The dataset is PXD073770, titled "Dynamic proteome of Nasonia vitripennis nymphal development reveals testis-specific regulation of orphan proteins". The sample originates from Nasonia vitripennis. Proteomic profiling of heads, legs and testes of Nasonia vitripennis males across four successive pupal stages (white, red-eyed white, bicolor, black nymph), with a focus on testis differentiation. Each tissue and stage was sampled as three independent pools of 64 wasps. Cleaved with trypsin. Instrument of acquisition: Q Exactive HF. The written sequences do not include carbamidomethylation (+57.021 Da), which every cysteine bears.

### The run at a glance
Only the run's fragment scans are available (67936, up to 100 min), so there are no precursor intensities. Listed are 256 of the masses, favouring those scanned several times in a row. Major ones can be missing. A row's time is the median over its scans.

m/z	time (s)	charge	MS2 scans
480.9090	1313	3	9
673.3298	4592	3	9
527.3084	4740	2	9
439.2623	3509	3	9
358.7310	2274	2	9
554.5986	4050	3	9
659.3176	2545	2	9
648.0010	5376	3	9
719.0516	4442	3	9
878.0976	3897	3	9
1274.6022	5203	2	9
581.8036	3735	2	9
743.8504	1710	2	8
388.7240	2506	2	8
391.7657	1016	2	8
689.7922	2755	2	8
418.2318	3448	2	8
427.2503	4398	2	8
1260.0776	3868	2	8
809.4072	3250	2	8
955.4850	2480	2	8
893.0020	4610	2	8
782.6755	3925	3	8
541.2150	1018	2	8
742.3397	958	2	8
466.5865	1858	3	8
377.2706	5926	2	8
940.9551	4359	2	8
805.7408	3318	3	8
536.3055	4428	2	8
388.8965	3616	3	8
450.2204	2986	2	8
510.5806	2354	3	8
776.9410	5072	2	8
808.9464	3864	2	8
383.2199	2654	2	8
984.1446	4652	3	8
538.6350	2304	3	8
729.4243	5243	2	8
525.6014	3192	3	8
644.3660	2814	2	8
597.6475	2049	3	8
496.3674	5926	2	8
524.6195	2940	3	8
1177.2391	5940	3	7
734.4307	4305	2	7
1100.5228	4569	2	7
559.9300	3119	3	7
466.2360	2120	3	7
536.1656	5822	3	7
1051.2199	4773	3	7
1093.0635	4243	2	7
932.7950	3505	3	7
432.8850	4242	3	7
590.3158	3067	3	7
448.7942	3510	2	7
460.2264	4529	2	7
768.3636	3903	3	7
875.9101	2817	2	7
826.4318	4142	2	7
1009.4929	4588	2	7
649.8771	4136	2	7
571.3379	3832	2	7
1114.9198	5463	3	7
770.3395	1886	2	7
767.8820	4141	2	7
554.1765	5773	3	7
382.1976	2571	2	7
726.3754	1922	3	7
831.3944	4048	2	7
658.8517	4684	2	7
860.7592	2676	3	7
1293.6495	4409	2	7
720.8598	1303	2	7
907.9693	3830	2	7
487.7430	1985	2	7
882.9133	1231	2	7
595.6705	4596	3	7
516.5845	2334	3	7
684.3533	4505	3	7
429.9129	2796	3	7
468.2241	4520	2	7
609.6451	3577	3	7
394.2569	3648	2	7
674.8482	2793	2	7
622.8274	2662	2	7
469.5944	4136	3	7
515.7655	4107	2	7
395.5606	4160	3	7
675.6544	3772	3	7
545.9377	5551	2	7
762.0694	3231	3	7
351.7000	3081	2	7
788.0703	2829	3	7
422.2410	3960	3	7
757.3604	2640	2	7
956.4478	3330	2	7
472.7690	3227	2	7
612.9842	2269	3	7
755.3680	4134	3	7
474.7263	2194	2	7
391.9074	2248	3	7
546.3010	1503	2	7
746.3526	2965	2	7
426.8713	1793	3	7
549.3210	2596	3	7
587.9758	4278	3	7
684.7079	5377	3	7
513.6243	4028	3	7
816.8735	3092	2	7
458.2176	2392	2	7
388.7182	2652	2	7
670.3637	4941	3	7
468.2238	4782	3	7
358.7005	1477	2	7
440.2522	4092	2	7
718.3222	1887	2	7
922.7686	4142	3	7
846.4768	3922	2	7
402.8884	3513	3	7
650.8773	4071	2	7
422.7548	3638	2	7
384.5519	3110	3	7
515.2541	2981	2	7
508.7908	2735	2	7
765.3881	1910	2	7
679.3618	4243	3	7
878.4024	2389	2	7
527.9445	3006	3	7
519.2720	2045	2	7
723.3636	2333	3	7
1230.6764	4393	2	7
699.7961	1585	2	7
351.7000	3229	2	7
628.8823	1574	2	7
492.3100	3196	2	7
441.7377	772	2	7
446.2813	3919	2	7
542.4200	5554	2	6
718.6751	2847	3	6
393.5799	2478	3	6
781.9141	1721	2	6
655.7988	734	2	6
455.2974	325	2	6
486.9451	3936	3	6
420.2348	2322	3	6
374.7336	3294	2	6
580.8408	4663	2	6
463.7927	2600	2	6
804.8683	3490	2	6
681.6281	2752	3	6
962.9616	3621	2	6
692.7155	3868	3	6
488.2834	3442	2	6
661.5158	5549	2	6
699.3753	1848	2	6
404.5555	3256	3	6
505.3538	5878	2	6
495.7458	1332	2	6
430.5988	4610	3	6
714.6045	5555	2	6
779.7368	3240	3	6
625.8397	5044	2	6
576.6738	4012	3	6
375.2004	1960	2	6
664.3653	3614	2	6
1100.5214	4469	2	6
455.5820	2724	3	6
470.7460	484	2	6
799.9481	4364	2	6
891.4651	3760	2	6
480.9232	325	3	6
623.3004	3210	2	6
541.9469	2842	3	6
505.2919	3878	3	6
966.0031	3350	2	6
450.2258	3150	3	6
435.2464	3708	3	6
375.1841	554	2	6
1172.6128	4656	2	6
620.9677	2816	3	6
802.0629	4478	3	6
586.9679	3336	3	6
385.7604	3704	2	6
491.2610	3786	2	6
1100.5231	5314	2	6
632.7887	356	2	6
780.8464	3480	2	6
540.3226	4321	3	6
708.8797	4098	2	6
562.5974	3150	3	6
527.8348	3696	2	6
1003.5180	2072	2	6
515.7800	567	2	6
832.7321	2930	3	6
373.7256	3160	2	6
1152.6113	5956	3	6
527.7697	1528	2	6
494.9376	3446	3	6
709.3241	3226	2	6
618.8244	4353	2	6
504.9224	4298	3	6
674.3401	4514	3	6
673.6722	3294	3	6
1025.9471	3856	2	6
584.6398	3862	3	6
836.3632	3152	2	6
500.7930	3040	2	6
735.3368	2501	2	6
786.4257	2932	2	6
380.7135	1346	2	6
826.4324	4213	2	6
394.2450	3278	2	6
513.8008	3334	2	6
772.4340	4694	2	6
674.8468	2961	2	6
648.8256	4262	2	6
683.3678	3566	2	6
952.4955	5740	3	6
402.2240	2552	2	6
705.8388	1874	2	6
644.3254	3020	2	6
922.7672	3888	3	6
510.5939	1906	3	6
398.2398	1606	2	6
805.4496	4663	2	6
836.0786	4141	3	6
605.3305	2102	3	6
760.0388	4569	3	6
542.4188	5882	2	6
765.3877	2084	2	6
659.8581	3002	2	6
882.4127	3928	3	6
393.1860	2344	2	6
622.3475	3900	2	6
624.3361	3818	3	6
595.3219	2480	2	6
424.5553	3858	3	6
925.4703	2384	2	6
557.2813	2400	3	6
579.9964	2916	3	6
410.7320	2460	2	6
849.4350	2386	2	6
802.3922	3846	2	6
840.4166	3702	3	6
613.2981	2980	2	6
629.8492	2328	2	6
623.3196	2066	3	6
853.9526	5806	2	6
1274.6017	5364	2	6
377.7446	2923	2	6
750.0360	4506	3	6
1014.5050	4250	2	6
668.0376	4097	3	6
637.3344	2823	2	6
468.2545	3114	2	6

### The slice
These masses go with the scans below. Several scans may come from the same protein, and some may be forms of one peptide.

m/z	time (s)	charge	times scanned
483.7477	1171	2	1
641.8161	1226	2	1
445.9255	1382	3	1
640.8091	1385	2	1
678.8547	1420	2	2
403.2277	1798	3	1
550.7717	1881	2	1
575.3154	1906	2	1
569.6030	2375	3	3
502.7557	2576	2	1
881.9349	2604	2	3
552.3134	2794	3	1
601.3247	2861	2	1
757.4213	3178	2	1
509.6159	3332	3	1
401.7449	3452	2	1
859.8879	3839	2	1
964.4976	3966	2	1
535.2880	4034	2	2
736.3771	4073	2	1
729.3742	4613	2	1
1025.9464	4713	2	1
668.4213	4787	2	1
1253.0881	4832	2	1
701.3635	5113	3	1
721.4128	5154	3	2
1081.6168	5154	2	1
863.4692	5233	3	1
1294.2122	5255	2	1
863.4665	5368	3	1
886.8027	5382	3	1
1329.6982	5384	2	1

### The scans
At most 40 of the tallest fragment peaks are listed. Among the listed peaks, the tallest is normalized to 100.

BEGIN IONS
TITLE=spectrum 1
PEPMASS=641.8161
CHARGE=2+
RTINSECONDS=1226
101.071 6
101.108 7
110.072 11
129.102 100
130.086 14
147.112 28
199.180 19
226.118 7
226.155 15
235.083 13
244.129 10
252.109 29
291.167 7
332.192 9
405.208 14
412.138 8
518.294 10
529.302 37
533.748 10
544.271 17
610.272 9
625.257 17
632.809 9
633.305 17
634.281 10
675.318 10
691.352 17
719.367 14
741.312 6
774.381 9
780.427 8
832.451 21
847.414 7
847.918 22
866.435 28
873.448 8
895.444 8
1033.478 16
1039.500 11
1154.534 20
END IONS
Ions assigned:
a1: 101.108
y1-18: 129.102
y1-17: 130.086
y1: 147.112
b2-18: 226.118
b2: 244.129
y3: 291.167
y4: 405.208
y5: 518.294
parent-18^2+: 632.809
parent-17^2+: 633.305
y7: 780.427
y8: 895.444
y10: 1039.500
y11: 1154.534
Potential peptides:
1. KDGSDYVINGSK | 99%
Likely interfering peptide: NHCVVMPDANK, 2+, precursor 642.80. Ions: b2 252.109, y3 332.192, b3 412.138, y5 544.271, b5 610.272, b6 741.312, y7 774.381, y8 873.448, y9 1033.478

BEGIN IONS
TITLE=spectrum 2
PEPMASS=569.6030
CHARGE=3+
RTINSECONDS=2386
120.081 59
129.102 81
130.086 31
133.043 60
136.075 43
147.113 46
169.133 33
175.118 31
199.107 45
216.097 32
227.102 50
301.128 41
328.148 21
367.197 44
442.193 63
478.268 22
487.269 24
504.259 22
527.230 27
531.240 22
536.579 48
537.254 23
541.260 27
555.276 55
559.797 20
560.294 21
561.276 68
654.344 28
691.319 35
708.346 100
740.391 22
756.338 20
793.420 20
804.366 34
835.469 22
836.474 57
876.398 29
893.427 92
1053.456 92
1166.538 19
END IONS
Ions assigned:
immonium F: 120.081
y1-18: 129.102
y1-17: 130.086
immonium C(cam): 133.043
immonium Y: 136.075
y1: 147.113
a2: 169.133
PE-28 internal: 199.107
TN internal: 216.097
PE internal: 227.102
PET internal: 328.148
y3: 367.197
PETN internal: 442.193
y4: 504.259
y9^2+: 527.230
y14^3+: 536.579
b5: 541.260
PETNI internal: 555.276
y5: 561.276
b6: 654.344
y12^2+: 691.319
y6: 708.346
y14^2+: 804.366
y8-17: 876.398
y8: 893.427
y9: 1053.456
y10: 1166.538
Potential peptides:
1. VPETNICGQFGHGYK | 99%

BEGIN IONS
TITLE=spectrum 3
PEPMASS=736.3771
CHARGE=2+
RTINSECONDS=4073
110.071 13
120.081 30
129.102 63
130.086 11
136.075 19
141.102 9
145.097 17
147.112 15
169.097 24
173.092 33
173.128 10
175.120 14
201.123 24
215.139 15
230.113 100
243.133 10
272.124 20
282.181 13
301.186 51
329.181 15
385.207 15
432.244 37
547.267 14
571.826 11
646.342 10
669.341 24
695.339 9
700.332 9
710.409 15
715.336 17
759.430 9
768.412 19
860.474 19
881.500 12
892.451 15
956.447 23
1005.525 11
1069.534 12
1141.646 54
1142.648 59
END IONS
Ions assigned:
immonium F: 120.081
y1-18: 129.102
y1-17: 130.086
y1: 147.112
b3-18: 272.124
b4-18: 385.207
y7: 695.339
y10-64: 892.451
y10: 956.447
y11: 1069.534
Potential peptides:
1. TTSILGGFGSGLSM(ox)K | 90%
Likely interfering peptide: TAGVPAITLVDPTSK, 2+, precursor 735.41. Ions: b2 173.092, b3 230.113, b4 329.181, y4 432.244, y6 646.342, y7 759.430, y8 860.474, y11 1141.646

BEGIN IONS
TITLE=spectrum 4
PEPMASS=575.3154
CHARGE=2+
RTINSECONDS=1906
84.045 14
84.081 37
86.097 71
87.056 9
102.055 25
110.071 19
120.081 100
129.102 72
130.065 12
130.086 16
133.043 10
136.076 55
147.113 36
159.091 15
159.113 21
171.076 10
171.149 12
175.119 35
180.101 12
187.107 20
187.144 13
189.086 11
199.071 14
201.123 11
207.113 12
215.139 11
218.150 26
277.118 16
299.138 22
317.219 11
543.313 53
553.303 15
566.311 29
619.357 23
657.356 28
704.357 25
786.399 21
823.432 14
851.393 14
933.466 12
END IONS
Ions assigned:
immonium L/I: 86.097
immonium F: 120.081
immonium C(cam): 133.043
y1: 175.119
a2: 187.144
b2: 215.139
parent-18^2+: 566.311
y5: 619.357
Potential peptides:
1. LTCRPIFSR | 90%

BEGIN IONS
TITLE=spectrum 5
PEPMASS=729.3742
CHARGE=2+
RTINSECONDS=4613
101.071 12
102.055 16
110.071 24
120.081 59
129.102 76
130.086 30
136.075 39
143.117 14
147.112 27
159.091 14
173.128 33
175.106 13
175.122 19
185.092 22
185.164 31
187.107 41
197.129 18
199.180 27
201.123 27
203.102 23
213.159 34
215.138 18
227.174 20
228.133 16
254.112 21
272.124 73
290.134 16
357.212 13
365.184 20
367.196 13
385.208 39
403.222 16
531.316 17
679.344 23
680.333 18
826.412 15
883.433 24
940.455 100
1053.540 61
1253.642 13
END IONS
Ions assigned:
immonium F: 120.081
y1-18: 129.102
y1-17: 130.086
y1: 147.112
SI-28 internal: 173.128
a2: 175.106
b2-18: 185.092
IL-28 internal: 199.180
SI internal: 201.123
b2: 203.102
IL internal: 227.174
LGG internal: 228.133
b3-18: 272.124
b3: 290.134
y3: 365.184
b4-18: 385.208
b4: 403.222
y7: 679.344
y8: 826.412
y9: 883.433
y10: 940.455
y11: 1053.540
Potential peptides:
1. TTSILGGFGSGLSMK with an M+2 precursor | 90%

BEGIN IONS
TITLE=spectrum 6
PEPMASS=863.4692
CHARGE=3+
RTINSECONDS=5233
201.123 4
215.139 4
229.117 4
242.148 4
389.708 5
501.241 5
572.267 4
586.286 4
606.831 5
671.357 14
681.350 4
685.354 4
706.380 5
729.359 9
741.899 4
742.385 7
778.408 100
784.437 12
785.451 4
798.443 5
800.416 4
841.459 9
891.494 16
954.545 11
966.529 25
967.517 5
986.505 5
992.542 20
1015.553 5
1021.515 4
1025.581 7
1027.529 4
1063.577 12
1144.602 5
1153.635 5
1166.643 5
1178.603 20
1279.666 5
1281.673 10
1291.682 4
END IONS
Ions assigned:
SL internal: 201.123
TI internal: 215.139
LD internal: 229.117
IGA internal: 242.148
y6^2+: 389.708
b7: 671.357
y5: 681.350
y6: 778.408
b8: 784.437
b9: 841.459
y7: 891.494
b10: 954.545
y8: 992.542
b11: 1025.581
y9: 1063.577
b12: 1153.635
y10: 1178.603
y11: 1291.682
Potential peptides:
1. IGIGAQMIGIAQGSLDATIPYTLER | 90%
Likely interfering peptide: EFGIDSIPAIVYFEK, 2+, precursor 864.45. Ions: y4 586.286, y5 685.354, y6 798.443, y8 966.529, y10 1166.643, y11 1281.673

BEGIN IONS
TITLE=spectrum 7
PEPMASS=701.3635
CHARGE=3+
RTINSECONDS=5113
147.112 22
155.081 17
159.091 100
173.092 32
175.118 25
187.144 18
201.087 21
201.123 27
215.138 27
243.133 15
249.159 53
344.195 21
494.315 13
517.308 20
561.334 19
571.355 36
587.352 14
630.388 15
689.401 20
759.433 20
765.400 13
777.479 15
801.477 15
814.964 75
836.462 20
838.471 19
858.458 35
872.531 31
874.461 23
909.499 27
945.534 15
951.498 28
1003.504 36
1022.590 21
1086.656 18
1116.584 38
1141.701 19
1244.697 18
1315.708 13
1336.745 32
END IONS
Ions assigned:
immonium W: 159.091
a2: 173.092
y1: 175.118
TL-28 internal: 187.144
b2: 201.087
TL internal: 215.138
EL internal: 243.133
y4: 517.308
y5: 630.388
y6: 759.433
y15^2+: 858.458
y7: 874.461
y16^2+: 951.498
y8: 1003.504
y9: 1116.584
y11: 1315.708
Potential peptides:
1. AEWSAELAKIEDEIQTLR | 99%

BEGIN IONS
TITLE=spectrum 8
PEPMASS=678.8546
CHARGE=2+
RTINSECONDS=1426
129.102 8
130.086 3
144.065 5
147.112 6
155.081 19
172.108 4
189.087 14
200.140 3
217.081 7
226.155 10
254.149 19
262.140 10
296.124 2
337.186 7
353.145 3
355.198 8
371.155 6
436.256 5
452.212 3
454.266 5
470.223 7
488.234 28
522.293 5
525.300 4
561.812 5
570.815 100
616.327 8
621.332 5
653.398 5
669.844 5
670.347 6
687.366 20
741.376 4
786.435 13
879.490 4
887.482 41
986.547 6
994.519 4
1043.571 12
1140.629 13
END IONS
Ions assigned:
y1-18: 129.102
y1-17: 130.086
y1: 147.112
PG internal: 155.081
a2: 189.087
AK internal: 200.140
b2: 217.081
KP internal: 226.155
PGV internal: 254.149
y2: 262.140
b3-18: 296.124
KPE-18 internal: 337.186
b4-18: 353.145
KPE internal: 355.198
b4: 371.155
b5-18: 452.212
PGVTV internal: 454.266
b5: 470.223
y4: 488.234
y10^2+: 522.293
PGVTVA internal: 525.300
y11-18^2+: 561.812
y11^2+: 570.815
y5: 616.327
parent-18^2+: 669.844
parent-18^2+ isotope: 670.347
y6: 687.366
b8: 741.376
y7: 786.435
y8: 887.482
y9: 986.547
y10: 1043.571
y11: 1140.629
Potential peptides:
1. DTPGVTVAKPEDK | 99%

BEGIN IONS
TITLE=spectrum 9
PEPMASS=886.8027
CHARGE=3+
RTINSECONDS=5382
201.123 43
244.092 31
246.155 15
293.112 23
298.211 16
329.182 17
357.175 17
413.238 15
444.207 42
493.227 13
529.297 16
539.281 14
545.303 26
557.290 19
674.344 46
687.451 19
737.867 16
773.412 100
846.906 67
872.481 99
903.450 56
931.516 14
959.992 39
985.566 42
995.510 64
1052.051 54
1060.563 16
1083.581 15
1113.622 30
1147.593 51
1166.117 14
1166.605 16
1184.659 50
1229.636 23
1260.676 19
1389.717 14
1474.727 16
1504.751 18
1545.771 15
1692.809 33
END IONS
Ions assigned:
b2: 201.123
y2: 246.155
YE internal: 293.112
b4: 493.227
y5: 545.303
y6: 674.344
b12^2+: 737.867
y7: 773.412
y8: 872.481
y9: 985.566
y19^2+: 1083.581
y10: 1113.622
y11: 1184.659
y21^2+: 1229.636
b12: 1474.727
b13: 1545.771
Potential peptides:
1. SIYEFQSLQHQIAQIVVEVEAAR | 90%
Likely interfering peptide: SLQDIIAILGMDELSEEDKLTVAR, 3+, precursor 887.13. Ions: b3 329.182, b4 444.207, b5 557.290, y6 687.451, y8 931.516, y9 1060.563, y10 1147.593, y11 1260.676, y12 1389.717, y13 1504.751, y15 1692.809

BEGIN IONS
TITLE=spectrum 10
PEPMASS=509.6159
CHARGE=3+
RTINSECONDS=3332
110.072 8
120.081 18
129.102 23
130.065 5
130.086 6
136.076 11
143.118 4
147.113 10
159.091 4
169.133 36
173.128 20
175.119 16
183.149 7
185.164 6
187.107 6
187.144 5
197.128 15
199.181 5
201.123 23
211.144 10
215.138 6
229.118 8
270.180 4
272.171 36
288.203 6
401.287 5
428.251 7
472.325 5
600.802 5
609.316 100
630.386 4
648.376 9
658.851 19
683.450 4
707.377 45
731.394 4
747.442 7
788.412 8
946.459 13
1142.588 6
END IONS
Ions assigned:
immonium F: 120.081
PV-28 internal: 169.133
y1: 175.119
a2: 183.149
PV internal: 197.128
b2: 211.144
y2: 272.171
y10-17^2+: 600.802
y10^2+: 609.316
y11^2+: 658.851
y12^2+: 707.377
Potential peptides:
1. IPVPIRDFTSEPR | 90%

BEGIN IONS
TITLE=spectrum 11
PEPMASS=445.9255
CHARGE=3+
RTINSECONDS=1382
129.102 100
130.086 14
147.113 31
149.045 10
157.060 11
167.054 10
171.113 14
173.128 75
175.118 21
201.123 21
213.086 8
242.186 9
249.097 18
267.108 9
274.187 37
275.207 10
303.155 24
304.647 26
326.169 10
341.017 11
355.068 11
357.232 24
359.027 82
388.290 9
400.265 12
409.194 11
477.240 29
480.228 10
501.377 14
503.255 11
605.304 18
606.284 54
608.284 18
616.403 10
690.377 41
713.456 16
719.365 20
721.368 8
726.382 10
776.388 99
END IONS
Ions assigned:
y1-18: 129.102
y1-17: 130.086
y1: 147.113
b2-18: 249.097
b2: 267.108
y2: 275.207
b5-18^2+: 303.155
IDP internal: 326.169
y6^2+: 357.232
y3: 388.290
b7-18^2+: 409.194
y4: 501.377
b5-18: 605.304
b5-17: 606.284
y5: 616.403
y6: 713.456
Potential peptides:
1. EHKIDPDLLKK | 99%

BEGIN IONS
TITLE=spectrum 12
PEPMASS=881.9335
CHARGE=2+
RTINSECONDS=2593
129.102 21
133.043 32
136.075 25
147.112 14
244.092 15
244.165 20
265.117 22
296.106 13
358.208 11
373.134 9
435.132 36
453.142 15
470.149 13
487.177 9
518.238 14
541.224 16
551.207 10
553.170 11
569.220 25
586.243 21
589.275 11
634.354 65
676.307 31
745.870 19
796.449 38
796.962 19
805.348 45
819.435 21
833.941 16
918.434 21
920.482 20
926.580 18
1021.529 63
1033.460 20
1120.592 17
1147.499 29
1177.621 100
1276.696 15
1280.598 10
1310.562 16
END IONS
Ions assigned:
y1-18: 129.102
immonium Y: 136.075
y1: 147.112
b3: 244.092
b4: 373.134
b5-17: 470.149
b5: 487.177
b6-17: 569.220
b6: 586.243
y5: 634.354
y7: 819.435
y8: 920.482
y9: 1021.529
y10: 1120.592
y11: 1177.621
y12: 1276.696
Potential peptides:
1. GGEENVGVTTGQPNLYK | 99%

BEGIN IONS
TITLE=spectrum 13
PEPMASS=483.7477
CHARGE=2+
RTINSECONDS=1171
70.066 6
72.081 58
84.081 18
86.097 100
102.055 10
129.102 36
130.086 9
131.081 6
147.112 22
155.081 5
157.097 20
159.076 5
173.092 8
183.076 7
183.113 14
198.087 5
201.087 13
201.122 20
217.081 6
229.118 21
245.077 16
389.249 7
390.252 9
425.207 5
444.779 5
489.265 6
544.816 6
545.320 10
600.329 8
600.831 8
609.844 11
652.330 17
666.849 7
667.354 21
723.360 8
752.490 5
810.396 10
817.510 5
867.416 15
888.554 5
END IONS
Ions assigned:
immonium V: 72.081
immonium K-17: 84.081
immonium E: 102.055
a2: 129.102
y1-17: 130.086
y1: 147.112
b2: 157.097
y8-18^2+: 425.207
y4: 489.265
y5: 652.330
y6: 723.360
y7: 810.396
y8: 867.416
Potential peptides:
1. VGSAYENVK | 99%

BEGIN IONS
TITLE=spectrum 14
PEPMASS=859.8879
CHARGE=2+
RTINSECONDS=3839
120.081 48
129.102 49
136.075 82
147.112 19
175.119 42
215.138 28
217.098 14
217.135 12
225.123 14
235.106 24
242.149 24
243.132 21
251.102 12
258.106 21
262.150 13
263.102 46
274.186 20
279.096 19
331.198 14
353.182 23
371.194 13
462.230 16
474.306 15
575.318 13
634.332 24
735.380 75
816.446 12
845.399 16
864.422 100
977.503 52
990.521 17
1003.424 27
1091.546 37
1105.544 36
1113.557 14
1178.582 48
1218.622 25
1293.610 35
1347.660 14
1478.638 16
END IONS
Ions assigned:
immonium F: 120.081
immonium Y: 136.075
y1: 175.119
a2: 235.106
DY-28 internal: 251.102
b2: 263.102
y2: 274.186
DY internal: 279.096
y4: 474.306
y5: 634.332
y6: 735.380
y7: 864.422
y8: 977.503
y9: 1091.546
y10: 1178.582
y11: 1293.610
Potential peptides:
1. FDYDSNLETCSIVR | 99%
Likely interfering peptide: EIQELDTSNIIAESR, 2+, precursor 859.43. Ions: b2 243.132, y2 262.150, b3 371.194, y4 462.230, y9 990.521, y10 1105.544, y11 1218.622

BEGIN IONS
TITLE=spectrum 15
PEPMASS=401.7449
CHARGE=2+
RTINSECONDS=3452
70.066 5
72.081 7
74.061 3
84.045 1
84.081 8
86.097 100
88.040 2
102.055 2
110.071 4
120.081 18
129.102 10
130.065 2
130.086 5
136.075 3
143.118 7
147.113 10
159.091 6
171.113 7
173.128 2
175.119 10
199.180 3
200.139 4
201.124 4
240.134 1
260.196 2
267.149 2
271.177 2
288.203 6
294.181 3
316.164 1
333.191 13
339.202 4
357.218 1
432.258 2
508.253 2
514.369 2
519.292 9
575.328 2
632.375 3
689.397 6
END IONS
Ions assigned:
immonium V: 72.081
immonium K-17: 84.081
immonium L/I: 86.097
y1-18: 129.102
y1-17: 130.086
a2: 143.118
y1: 147.113
immonium W: 159.091
b2: 171.113
IS-28 internal: 173.128
IS internal: 201.124
y2-17: 316.164
y2: 333.191
y3: 432.258
y4: 519.292
y5: 632.375
y6: 689.397
Potential peptides:
1. LGISVWK | 99%

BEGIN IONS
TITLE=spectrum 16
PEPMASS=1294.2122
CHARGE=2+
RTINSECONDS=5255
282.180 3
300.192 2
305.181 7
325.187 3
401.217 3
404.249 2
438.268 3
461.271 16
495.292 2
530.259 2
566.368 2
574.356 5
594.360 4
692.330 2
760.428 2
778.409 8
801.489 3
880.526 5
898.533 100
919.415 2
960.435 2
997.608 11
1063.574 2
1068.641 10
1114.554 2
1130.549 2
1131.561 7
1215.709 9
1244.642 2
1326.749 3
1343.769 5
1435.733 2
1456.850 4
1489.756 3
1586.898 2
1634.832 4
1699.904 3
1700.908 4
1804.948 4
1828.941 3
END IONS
Ions assigned:
b3-18: 282.180
b3: 300.192
y3: 305.181
AVPG internal: 325.187
y4: 404.249
PGGLI internal: 438.268
y5: 461.271
PGGLIG internal: 495.292
y6: 574.356
b7: 760.428
y9: 801.489
y10-18: 880.526
y10: 898.533
y11: 997.608
y12: 1068.641
b10-17: 1114.554
b10: 1131.561
y13: 1215.709
b11: 1244.642
y14-17: 1326.749
y14: 1343.769
y15: 1456.850
Potential peptides:
1. IVSLFAEQNELQFAVPGGLIGVGTK | 99%

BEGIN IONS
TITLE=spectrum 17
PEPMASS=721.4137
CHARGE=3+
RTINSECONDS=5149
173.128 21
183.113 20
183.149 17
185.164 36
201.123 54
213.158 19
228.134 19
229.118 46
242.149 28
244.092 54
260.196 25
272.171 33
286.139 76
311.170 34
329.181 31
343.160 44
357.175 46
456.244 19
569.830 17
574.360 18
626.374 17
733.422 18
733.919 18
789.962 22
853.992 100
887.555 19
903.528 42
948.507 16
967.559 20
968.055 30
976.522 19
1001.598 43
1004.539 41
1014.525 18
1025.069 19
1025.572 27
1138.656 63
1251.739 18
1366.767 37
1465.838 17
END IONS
Ions assigned:
LV-28 internal: 185.164
a2: 201.123
LV internal: 213.158
GAV internal: 228.134
b2: 229.118
GAL internal: 242.149
DGA internal: 244.092
y2: 260.196
b3: 286.139
a4: 329.181
DGAV internal: 343.160
b4: 357.175
b5: 456.244
y10^2+: 569.830
y5: 574.360
y11^2+: 626.374
y13^2+: 733.422
y13^2+ isotope: 733.919
y14^2+: 789.962
y16^2+: 853.992
y8: 887.555
y17^2+: 903.528
y19^2+: 967.559
y19^2+ isotope: 968.055
y9: 1001.598
y20^2+: 1025.069
y20^2+ isotope: 1025.572
y10: 1138.656
y11: 1251.739
y12: 1366.767
y13: 1465.838
Potential peptides:
1. IDGAVGALVDIHNTLVNSLIK | 99%

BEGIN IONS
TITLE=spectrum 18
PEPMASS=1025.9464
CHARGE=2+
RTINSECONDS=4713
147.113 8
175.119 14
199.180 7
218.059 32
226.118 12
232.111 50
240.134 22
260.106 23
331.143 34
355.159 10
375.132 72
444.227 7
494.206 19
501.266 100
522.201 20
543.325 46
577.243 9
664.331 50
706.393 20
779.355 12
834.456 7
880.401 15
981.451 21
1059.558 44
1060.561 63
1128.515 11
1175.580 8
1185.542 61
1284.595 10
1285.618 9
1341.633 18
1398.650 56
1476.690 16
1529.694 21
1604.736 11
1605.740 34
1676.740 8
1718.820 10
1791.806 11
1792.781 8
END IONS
Ions assigned:
y1: 147.113
PQ internal: 226.118
a2: 232.111
b2: 260.106
PQE internal: 355.159
b3: 375.132
a4: 494.206
y4: 501.266
b4: 522.201
y5: 664.331
y6: 779.355
y7: 880.401
y8: 981.451
y9: 1128.515
y10: 1185.542
y12: 1341.633
y13: 1398.650
y14: 1529.694
Potential peptides:
1. CVDFMGGVGFTTDYPQEK | 99%

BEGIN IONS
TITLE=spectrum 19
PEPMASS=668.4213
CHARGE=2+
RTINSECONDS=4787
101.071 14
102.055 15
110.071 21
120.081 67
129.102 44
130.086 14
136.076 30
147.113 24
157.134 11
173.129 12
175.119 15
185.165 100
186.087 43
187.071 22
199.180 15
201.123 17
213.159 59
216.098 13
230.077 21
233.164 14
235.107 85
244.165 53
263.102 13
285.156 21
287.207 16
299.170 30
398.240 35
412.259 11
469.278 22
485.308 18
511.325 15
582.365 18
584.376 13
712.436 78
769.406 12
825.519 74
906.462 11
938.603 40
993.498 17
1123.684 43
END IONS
Ions assigned:
immonium Q: 101.071
y1-18: 129.102
y1-17: 130.086
y1: 147.113
a2: 185.165
GQ internal: 186.087
b2: 213.159
y2: 244.165
VGQ internal: 285.156
GQI internal: 299.170
b4: 398.240
y5: 485.308
b5: 511.325
y6: 584.376
y8: 712.436
y9: 825.519
y10: 938.603
y12: 1123.684
Potential peptides:
1. LVGQILGAVGALPK | 99%

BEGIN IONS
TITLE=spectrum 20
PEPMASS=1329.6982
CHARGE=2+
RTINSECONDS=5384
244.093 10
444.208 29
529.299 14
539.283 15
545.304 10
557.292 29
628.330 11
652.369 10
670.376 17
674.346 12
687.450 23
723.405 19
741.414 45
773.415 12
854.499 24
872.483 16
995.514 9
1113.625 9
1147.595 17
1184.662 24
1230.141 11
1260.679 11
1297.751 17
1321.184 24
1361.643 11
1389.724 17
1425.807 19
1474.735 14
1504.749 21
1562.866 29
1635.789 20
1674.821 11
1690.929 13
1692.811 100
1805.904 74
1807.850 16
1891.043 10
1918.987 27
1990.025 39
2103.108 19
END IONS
The same neutral mass as scan 9, in a different charge state and at about the same time. Shared peaks include that scan's b12, y5, y6, y7, y8, y10 and y11.
Ions assigned:
y5: 545.304
y6: 674.346
y7: 773.415
y8: 872.483
y10: 1113.625
y11: 1184.662
y12: 1297.751
parent-17^2+: 1321.184
b11: 1361.643
y13: 1425.807
b12: 1474.735
y14: 1562.866
y15: 1690.929
y17: 1891.043
Potential peptides:
1. SIYEFQSLQHQIAQIVVEVEAAR | 99%
Likely interfering peptide: SLQDIIAILGMDELSEEDKLTVAR, 2+, precursor 1330.20. Ions: b4 444.208, b5 557.292, b6 670.376, y6 687.450, b7 741.414, b8 854.499, y10 1147.595, y11 1260.679, y12 1389.724, y13 1504.749, y14 1635.789, y15 1692.811, y16 1805.904, y17 1918.987, y18 1990.025, y19 2103.108

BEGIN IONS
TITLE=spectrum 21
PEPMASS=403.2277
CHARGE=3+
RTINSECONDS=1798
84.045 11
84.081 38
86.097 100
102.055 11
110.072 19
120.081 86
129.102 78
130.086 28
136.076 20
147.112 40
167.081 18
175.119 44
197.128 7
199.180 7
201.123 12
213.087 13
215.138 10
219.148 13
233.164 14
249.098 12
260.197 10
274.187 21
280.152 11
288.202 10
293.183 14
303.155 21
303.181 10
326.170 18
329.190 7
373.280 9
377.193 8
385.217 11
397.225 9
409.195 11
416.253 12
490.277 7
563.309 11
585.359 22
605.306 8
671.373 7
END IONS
Against scan 11, this peptide measures about 128.09 Da lighter. The peaks in common include that scan's y1. Shifted by that mass, divided by the ion's charge: scan 11's y3 to 260.197 (y2 here), y4 to 373.280 (y3 here), y6 to 585.359 (y5 here), y6^2+ to 293.183 (y5^2+ here).
Ions assigned:
immonium E-18: 84.045
immonium K-17: 84.081
immonium L/I: 86.097
a1: 102.055
immonium H: 110.072
y1-18: 129.102
y1-17: 130.086
y1: 147.112
DP internal: 213.087
b2-18: 249.098
y2: 260.197
y5^2+: 293.183
b5-18^2+: 303.155
IDP internal: 326.170
y3: 373.280
b3-18: 377.193
parent-18^3+: 397.225
b7-18^2+: 409.195
b4-18: 490.277
y5: 585.359
b5-18: 605.306
Potential peptides:
1. EHKIDPDLLK | 90%

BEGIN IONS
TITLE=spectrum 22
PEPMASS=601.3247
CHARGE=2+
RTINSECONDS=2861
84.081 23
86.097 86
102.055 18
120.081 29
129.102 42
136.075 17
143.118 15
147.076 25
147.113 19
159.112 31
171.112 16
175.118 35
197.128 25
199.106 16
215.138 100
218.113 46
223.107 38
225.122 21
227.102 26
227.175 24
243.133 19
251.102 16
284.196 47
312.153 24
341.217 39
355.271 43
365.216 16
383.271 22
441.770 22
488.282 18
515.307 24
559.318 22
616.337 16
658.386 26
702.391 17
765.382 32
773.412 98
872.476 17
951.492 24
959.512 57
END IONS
Ions assigned:
immonium K-17: 84.081
immonium L/I: 86.097
a1: 102.055
y1-18: 129.102
GL-28 internal: 143.118
y1: 147.113
GL internal: 171.112
a2: 215.138
b2-18: 225.122
b2: 243.133
b3-18: 312.153
y5: 559.318
y6: 658.386
y7: 773.412
y8: 872.476
y9: 959.512
Potential peptides:
1. ELSVDVNQGLK | 99%

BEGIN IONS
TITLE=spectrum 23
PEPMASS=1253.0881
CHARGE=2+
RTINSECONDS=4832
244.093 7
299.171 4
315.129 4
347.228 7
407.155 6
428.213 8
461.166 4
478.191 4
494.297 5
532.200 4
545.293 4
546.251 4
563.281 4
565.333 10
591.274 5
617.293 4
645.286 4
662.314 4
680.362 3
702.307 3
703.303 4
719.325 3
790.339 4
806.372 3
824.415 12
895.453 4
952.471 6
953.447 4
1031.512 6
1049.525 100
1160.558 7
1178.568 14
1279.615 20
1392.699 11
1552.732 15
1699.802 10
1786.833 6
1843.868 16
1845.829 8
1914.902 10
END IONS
Ions assigned:
NE internal: 244.093
b3: 299.171
ANE internal: 315.129
y3: 347.228
NEY internal: 407.155
b4: 428.213
ANEY internal: 478.191
y4: 494.297
a5: 563.281
y5: 565.333
b5: 591.274
b6-17: 645.286
b6: 662.314
y6: 680.362
b7-17: 702.307
b8: 806.372
y8: 824.415
y9: 895.453
y10: 952.471
y11-18: 1031.512
y11: 1049.525
y12-18: 1160.558
y12: 1178.568
y13: 1279.615
y14: 1392.699
y15: 1552.732
y16: 1699.802
y17: 1786.833
y18: 1843.868
y19: 1914.902
Potential peptides:
1. LANEYAGSFCLTEPGAGSDAFSLK | 99%

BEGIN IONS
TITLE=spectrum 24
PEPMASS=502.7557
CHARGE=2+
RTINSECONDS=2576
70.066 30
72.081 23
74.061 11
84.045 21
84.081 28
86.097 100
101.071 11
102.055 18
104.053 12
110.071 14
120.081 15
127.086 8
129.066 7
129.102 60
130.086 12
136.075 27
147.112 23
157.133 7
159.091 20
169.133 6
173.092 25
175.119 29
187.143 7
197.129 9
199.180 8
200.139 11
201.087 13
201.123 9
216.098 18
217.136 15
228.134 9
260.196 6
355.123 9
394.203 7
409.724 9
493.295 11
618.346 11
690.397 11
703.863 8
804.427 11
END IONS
Ions assigned:
immonium E-18: 84.045
immonium K-17: 84.081
immonium L/I: 86.097
immonium E: 102.055
y1-18: 129.102
y1-17: 130.086
y1: 147.112
immonium W: 159.091
a2: 173.092
y2-18: 200.139
b2: 201.087
y2-17: 201.123
y7-17^2+: 394.203
y6: 618.346
y7: 804.427
Potential peptides:
1. AEWSAELAK | 90%

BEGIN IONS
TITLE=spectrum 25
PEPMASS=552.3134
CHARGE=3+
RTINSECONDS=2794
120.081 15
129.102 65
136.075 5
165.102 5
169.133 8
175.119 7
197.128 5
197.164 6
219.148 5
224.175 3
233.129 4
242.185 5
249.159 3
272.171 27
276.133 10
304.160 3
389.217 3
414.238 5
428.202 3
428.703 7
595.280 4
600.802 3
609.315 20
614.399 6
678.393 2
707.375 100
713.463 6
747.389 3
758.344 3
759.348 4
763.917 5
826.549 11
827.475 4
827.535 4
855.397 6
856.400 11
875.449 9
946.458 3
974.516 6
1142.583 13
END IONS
Compared with scan 10, this peptide measures about 128.09 Da heavier. Shared peaks include scan 10's y1, y2, y10^2+ and y12^2+.
Ions assigned:
immonium F: 120.081
PV-28 internal: 169.133
y1: 175.119
PV internal: 197.128
b2-18: 224.175
b2: 242.185
y2: 272.171
y10-17^2+: 600.802
y10^2+: 609.315
PVPIRD internal: 678.393
y12^2+: 707.375
y13^2+: 763.917
Potential peptides:
1. KIPVPIRDFTSEPR | 90%
Likely interfering peptide: FQLVLTRPK, 2+, precursor 551.34. Ions: b2 276.133, b3 389.217, y5 614.399, y6 713.463, y7 826.549

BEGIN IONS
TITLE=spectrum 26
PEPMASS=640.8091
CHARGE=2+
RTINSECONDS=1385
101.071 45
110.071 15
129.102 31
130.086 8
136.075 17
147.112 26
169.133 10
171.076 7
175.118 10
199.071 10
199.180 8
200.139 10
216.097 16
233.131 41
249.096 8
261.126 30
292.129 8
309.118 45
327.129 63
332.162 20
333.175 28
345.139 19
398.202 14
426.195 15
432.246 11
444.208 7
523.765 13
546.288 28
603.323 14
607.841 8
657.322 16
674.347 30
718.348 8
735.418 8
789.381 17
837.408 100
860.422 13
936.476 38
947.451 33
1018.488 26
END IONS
Ions assigned:
immonium Q: 101.071
y1-18: 129.102
y1-17: 130.086
immonium Y: 136.075
y1: 147.112
b2-18: 199.071
SQ internal: 216.097
YQ internal: 292.129
b3-18: 327.129
y3: 333.175
b3: 345.139
b4-18: 426.195
y4: 432.246
b4: 444.208
y9-18^2+: 523.765
y5: 546.288
y6-17: 657.322
y6: 674.347
y7: 837.408
y8: 936.476
Potential peptides:
1. ESQVYQNVGEK | 99%
Likely interfering peptide: M(ox)LASAADSQVGGR, 2+, precursor 639.81. Ions: y1 175.118, b2 261.126, b3 332.162, y6 603.323, y7 718.348, y8 789.381, y9 860.422, y10 947.451, y11 1018.488

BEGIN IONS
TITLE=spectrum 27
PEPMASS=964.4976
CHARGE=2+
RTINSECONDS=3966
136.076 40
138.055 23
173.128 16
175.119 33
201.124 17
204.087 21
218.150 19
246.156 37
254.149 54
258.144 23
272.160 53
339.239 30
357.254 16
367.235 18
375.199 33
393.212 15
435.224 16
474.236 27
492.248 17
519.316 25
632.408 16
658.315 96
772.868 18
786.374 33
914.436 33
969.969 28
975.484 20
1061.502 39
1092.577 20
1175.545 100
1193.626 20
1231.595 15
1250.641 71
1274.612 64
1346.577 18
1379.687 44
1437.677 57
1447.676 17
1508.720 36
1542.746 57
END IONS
Ions assigned:
immonium Y: 136.076
y2-17: 201.124
y2: 218.150
b3-18: 254.149
b3: 272.160
b4-18: 367.235
GTIY internal: 435.224
y5: 519.316
y6: 632.408
y10: 1092.577
y11: 1193.626
y12: 1250.641
y13: 1379.687
y14: 1542.746
Potential peptides:
1. IGTIYEGTSNMQLSTIAK with an M+1 precursor | 99%

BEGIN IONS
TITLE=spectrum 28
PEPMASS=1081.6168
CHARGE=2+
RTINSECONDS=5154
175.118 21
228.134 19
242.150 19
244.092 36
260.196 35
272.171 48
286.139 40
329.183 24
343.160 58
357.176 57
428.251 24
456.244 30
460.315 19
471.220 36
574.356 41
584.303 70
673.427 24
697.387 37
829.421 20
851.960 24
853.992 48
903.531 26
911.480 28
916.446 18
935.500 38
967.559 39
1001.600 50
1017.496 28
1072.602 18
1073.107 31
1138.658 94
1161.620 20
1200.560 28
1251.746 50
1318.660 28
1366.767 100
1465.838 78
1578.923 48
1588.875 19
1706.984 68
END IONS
Same neutral mass as scan 17, at another charge and at about the same time. Shared peaks include scan 17's y9, y10, y11, y12, y13, y16^2+, y17^2+ and y19^2+.
Ions assigned:
GAV internal: 228.134
GAL internal: 242.150
DGA internal: 244.092
y2: 260.196
b3: 286.139
a4: 329.183
DGAV internal: 343.160
b4: 357.176
a5: 428.251
b5: 456.244
y4: 460.315
y5: 574.356
b7: 584.303
y6: 673.427
b8: 697.387
b17^2+: 851.960
y16^2+: 853.992
y17^2+: 903.531
b10: 911.480
y19^2+: 967.559
y9: 1001.600
parent-18^2+: 1072.602
parent-17^2+: 1073.107
y10: 1138.658
b12: 1161.620
y11: 1251.746
y12: 1366.767
y13: 1465.838
y14: 1578.923
b16: 1588.875
y16: 1706.984
Potential peptides:
1. IDGAVGALVDIHNTLVNSLIK | 99%

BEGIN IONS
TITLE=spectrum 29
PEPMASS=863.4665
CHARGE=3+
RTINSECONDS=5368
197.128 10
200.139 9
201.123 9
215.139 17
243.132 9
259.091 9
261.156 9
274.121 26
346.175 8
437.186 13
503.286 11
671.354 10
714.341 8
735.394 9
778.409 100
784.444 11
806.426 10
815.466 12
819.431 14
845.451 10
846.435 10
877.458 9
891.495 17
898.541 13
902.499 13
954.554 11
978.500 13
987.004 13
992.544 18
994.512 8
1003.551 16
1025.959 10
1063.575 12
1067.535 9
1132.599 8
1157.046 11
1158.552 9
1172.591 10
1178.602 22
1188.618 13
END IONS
Same precursor as scan 6, but 2 min later. The peaks in common include scan 6's b7, b8, b10, y6, y7, y8, y9 and y10.
Ions assigned:
b7: 671.354
y6: 778.409
b8: 784.444
y7: 891.495
b10: 954.554
y8: 992.544
y9: 1063.575
y10: 1178.602
Potential peptides:
1. IGIGAQMIGIAQGSLDATIPYTLER | 90%

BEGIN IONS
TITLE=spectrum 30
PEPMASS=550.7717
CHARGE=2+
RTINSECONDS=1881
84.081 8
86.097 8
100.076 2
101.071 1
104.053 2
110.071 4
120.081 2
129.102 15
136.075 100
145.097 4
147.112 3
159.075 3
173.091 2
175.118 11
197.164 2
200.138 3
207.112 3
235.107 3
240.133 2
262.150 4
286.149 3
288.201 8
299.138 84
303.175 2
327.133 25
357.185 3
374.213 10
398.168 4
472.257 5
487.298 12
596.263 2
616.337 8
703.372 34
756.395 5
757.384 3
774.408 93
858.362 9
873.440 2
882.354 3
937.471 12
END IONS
Ions assigned:
immonium L/I: 86.097
immonium Q: 101.071
immonium Y: 136.075
AS internal: 159.075
y1: 175.118
YA-28 internal: 207.112
YA internal: 235.107
y2-17: 286.149
a2: 299.138
y2: 303.175
b2: 327.133
y3-17: 357.185
y3: 374.213
b3: 398.168
y4: 487.298
y5: 616.337
y6: 703.372
y7-18: 756.395
y7-17: 757.384
y7: 774.408
y8: 937.471
Potential peptides:
1. YYASEIAQR | 99%

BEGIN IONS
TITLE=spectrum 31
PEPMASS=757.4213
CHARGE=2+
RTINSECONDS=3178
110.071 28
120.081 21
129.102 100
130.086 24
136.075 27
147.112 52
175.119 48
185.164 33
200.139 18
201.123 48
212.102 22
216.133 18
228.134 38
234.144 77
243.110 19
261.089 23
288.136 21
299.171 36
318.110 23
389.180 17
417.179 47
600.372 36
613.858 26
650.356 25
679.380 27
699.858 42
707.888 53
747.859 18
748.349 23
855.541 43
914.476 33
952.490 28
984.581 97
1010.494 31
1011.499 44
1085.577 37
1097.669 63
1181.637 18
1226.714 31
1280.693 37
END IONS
Ions assigned:
a2: 129.102
y1-17: 130.086
y1: 147.112
y2-18: 216.133
y2: 234.144
ME internal: 261.089
b3: 288.136
GME internal: 318.110
b4: 417.179
y6: 600.372
y11^2+: 613.858
y12^2+: 679.380
y13^2+: 707.888
y8: 855.541
b8: 914.476
y9: 984.581
y10: 1097.669
b11: 1181.637
y11: 1226.714
b12: 1280.693
Potential peptides:
1. VGMEIEVRPGLVSK | 99%

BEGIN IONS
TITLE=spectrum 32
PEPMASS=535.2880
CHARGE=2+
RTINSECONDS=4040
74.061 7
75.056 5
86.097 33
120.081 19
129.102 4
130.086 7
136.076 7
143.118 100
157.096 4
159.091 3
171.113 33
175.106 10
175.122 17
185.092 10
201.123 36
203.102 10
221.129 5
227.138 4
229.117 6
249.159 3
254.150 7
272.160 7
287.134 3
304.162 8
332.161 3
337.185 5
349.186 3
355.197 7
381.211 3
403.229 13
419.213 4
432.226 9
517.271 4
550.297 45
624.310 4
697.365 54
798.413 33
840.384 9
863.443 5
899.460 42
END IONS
Ions assigned:
immonium T: 74.061
immonium L/I: 86.097
immonium F: 120.081
a2: 143.118
b2: 171.113
TT-28 internal: 175.106
TT-18 internal: 185.092
VE-28 internal: 201.123
TT internal: 203.102
VE internal: 229.117
b3-18: 254.150
b3: 272.160
y2-17: 287.134
y2: 304.162
y5^2+: 349.186
b4-18: 355.197
y3: 403.229
y4: 550.297
y5: 697.365
y6: 798.413
y7: 899.460
Potential peptides:
1. GITTFFVER | 99%

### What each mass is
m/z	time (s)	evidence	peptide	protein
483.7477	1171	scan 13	VGSAYENVK	Tumor protein D54 (A0A7M7QHS8)
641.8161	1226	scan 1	KDGSDYVINGSK	Short/branched chain specific acyl-CoA dehydrogenase, mitochondrial (A0A7M7G5K5)
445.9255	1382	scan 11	EHKIDPDLLKK	Short/branched chain specific acyl-CoA dehydrogenase, mitochondrial (A0A7M7G5K5)
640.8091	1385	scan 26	ESQVYQNVGEK	Tumor protein D54 (A0A7M7QHS8)
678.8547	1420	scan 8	DTPGVTVAKPEDK	Short/branched chain specific acyl-CoA dehydrogenase, mitochondrial (A0A7M7G5K5)
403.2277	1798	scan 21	EHKIDPDLLK	Short/branched chain specific acyl-CoA dehydrogenase, mitochondrial (A0A7M7G5K5)
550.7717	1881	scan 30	YYASEIAQR	Short/branched chain specific acyl-CoA dehydrogenase, mitochondrial (A0A7M7G5K5)
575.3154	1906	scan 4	LTCRPIFSR	protein-synthesizing GTPase (A0A7M7G8F3)
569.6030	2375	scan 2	VPETNICGQFGHGYK	Short/branched chain specific acyl-CoA dehydrogenase, mitochondrial (A0A7M7G5K5)
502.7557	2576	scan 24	AEWSAELAK	Tumor protein D54 (A0A7M7QHS8)
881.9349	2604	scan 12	GGEENVGVTTGQPNLYK	protein-synthesizing GTPase (A0A7M7G8F3)
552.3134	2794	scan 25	KIPVPIRDFTSEPR	protein-synthesizing GTPase (A0A7M7G8F3)
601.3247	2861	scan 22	ELSVDVNQGLK	Tumor protein D54 (A0A7M7QHS8)
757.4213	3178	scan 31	VGMEIEVRPGLVSK	protein-synthesizing GTPase (A0A7M7G8F3)
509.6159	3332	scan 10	IPVPIRDFTSEPR	protein-synthesizing GTPase (A0A7M7G8F3)
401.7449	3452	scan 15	LGISVWK	Tumor protein D54 (A0A7M7QHS8)
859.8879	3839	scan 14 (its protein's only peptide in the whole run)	FDYDSNLETCSIVR	G-protein coupled receptors family 1 profile domain-containing protein (A0A7M7G770) (rests on one peptide)
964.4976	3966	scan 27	IGTIYEGTSNMQLSTIAK with an M+1 precursor	Short/branched chain specific acyl-CoA dehydrogenase, mitochondrial (A0A7M7G5K5)
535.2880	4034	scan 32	GITTFFVER	Short/branched chain specific acyl-CoA dehydrogenase, mitochondrial (A0A7M7G5K5)
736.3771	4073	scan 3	TTSILGGFGSGLSM(ox)K	Tumor protein D54 (A0A7M7QHS8)
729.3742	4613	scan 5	TTSILGGFGSGLSMK with an M+2 precursor	Tumor protein D54 (A0A7M7QHS8)
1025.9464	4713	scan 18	CVDFMGGVGFTTDYPQEK	Short/branched chain specific acyl-CoA dehydrogenase, mitochondrial (A0A7M7G5K5)
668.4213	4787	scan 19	LVGQILGAVGALPK	protein-synthesizing GTPase (A0A7M7G8F3)
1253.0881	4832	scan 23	LANEYAGSFCLTEPGAGSDAFSLK	Short/branched chain specific acyl-CoA dehydrogenase, mitochondrial (A0A7M7G5K5)
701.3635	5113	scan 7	AEWSAELAKIEDEIQTLR	Tumor protein D54 (A0A7M7QHS8)
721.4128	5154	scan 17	IDGAVGALVDIHNTLVNSLIK	Short/branched chain specific acyl-CoA dehydrogenase, mitochondrial (A0A7M7G5K5)
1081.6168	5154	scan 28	IDGAVGALVDIHNTLVNSLIK	Short/branched chain specific acyl-CoA dehydrogenase, mitochondrial (A0A7M7G5K5)
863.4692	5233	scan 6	IGIGAQMIGIAQGSLDATIPYTLER	Short/branched chain specific acyl-CoA dehydrogenase, mitochondrial (A0A7M7G5K5)
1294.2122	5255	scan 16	IVSLFAEQNELQFAVPGGLIGVGTK	protein-synthesizing GTPase (A0A7M7G8F3)
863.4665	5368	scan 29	IGIGAQMIGIAQGSLDATIPYTLER	Short/branched chain specific acyl-CoA dehydrogenase, mitochondrial (A0A7M7G5K5)
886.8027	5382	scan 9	SIYEFQSLQHQIAQIVVEVEAAR	Short/branched chain specific acyl-CoA dehydrogenase, mitochondrial (A0A7M7G5K5)
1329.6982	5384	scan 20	SIYEFQSLQHQIAQIVVEVEAAR	Short/branched chain specific acyl-CoA dehydrogenase, mitochondrial (A0A7M7G5K5)

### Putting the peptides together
- Scans 1, 2, 6, 8, 9, 11, 17, 18, 20, 21, 23, 27, 28, 29, 30 and 32: 13 peptides of Short/branched chain specific acyl-CoA dehydrogenase, mitochondrial (A0A7M7G5K5). These scans cover residues 69-79, 114-134, 149-172, 177-188, 214-235, 253-267, 278-302, 308-330, 355-363, 368-385 and 392-409 of its 416 residues.
- Scans 3, 5, 7, 13, 15, 22, 24 and 26: 7 peptides of Tumor protein D54 (A0A7M7QHS8). These scans cover residues 165-182, 199-216, 220-230, 258-272 and 289-297 of its 342 residues.
- Scans 4, 10, 12, 16, 19, 25 and 31: 7 peptides of protein-synthesizing GTPase (100123987, A0A7M7G8F3). These scans cover residues 2-18, 243-256, 291-304, 310-343 and 354-367 of its 473 residues.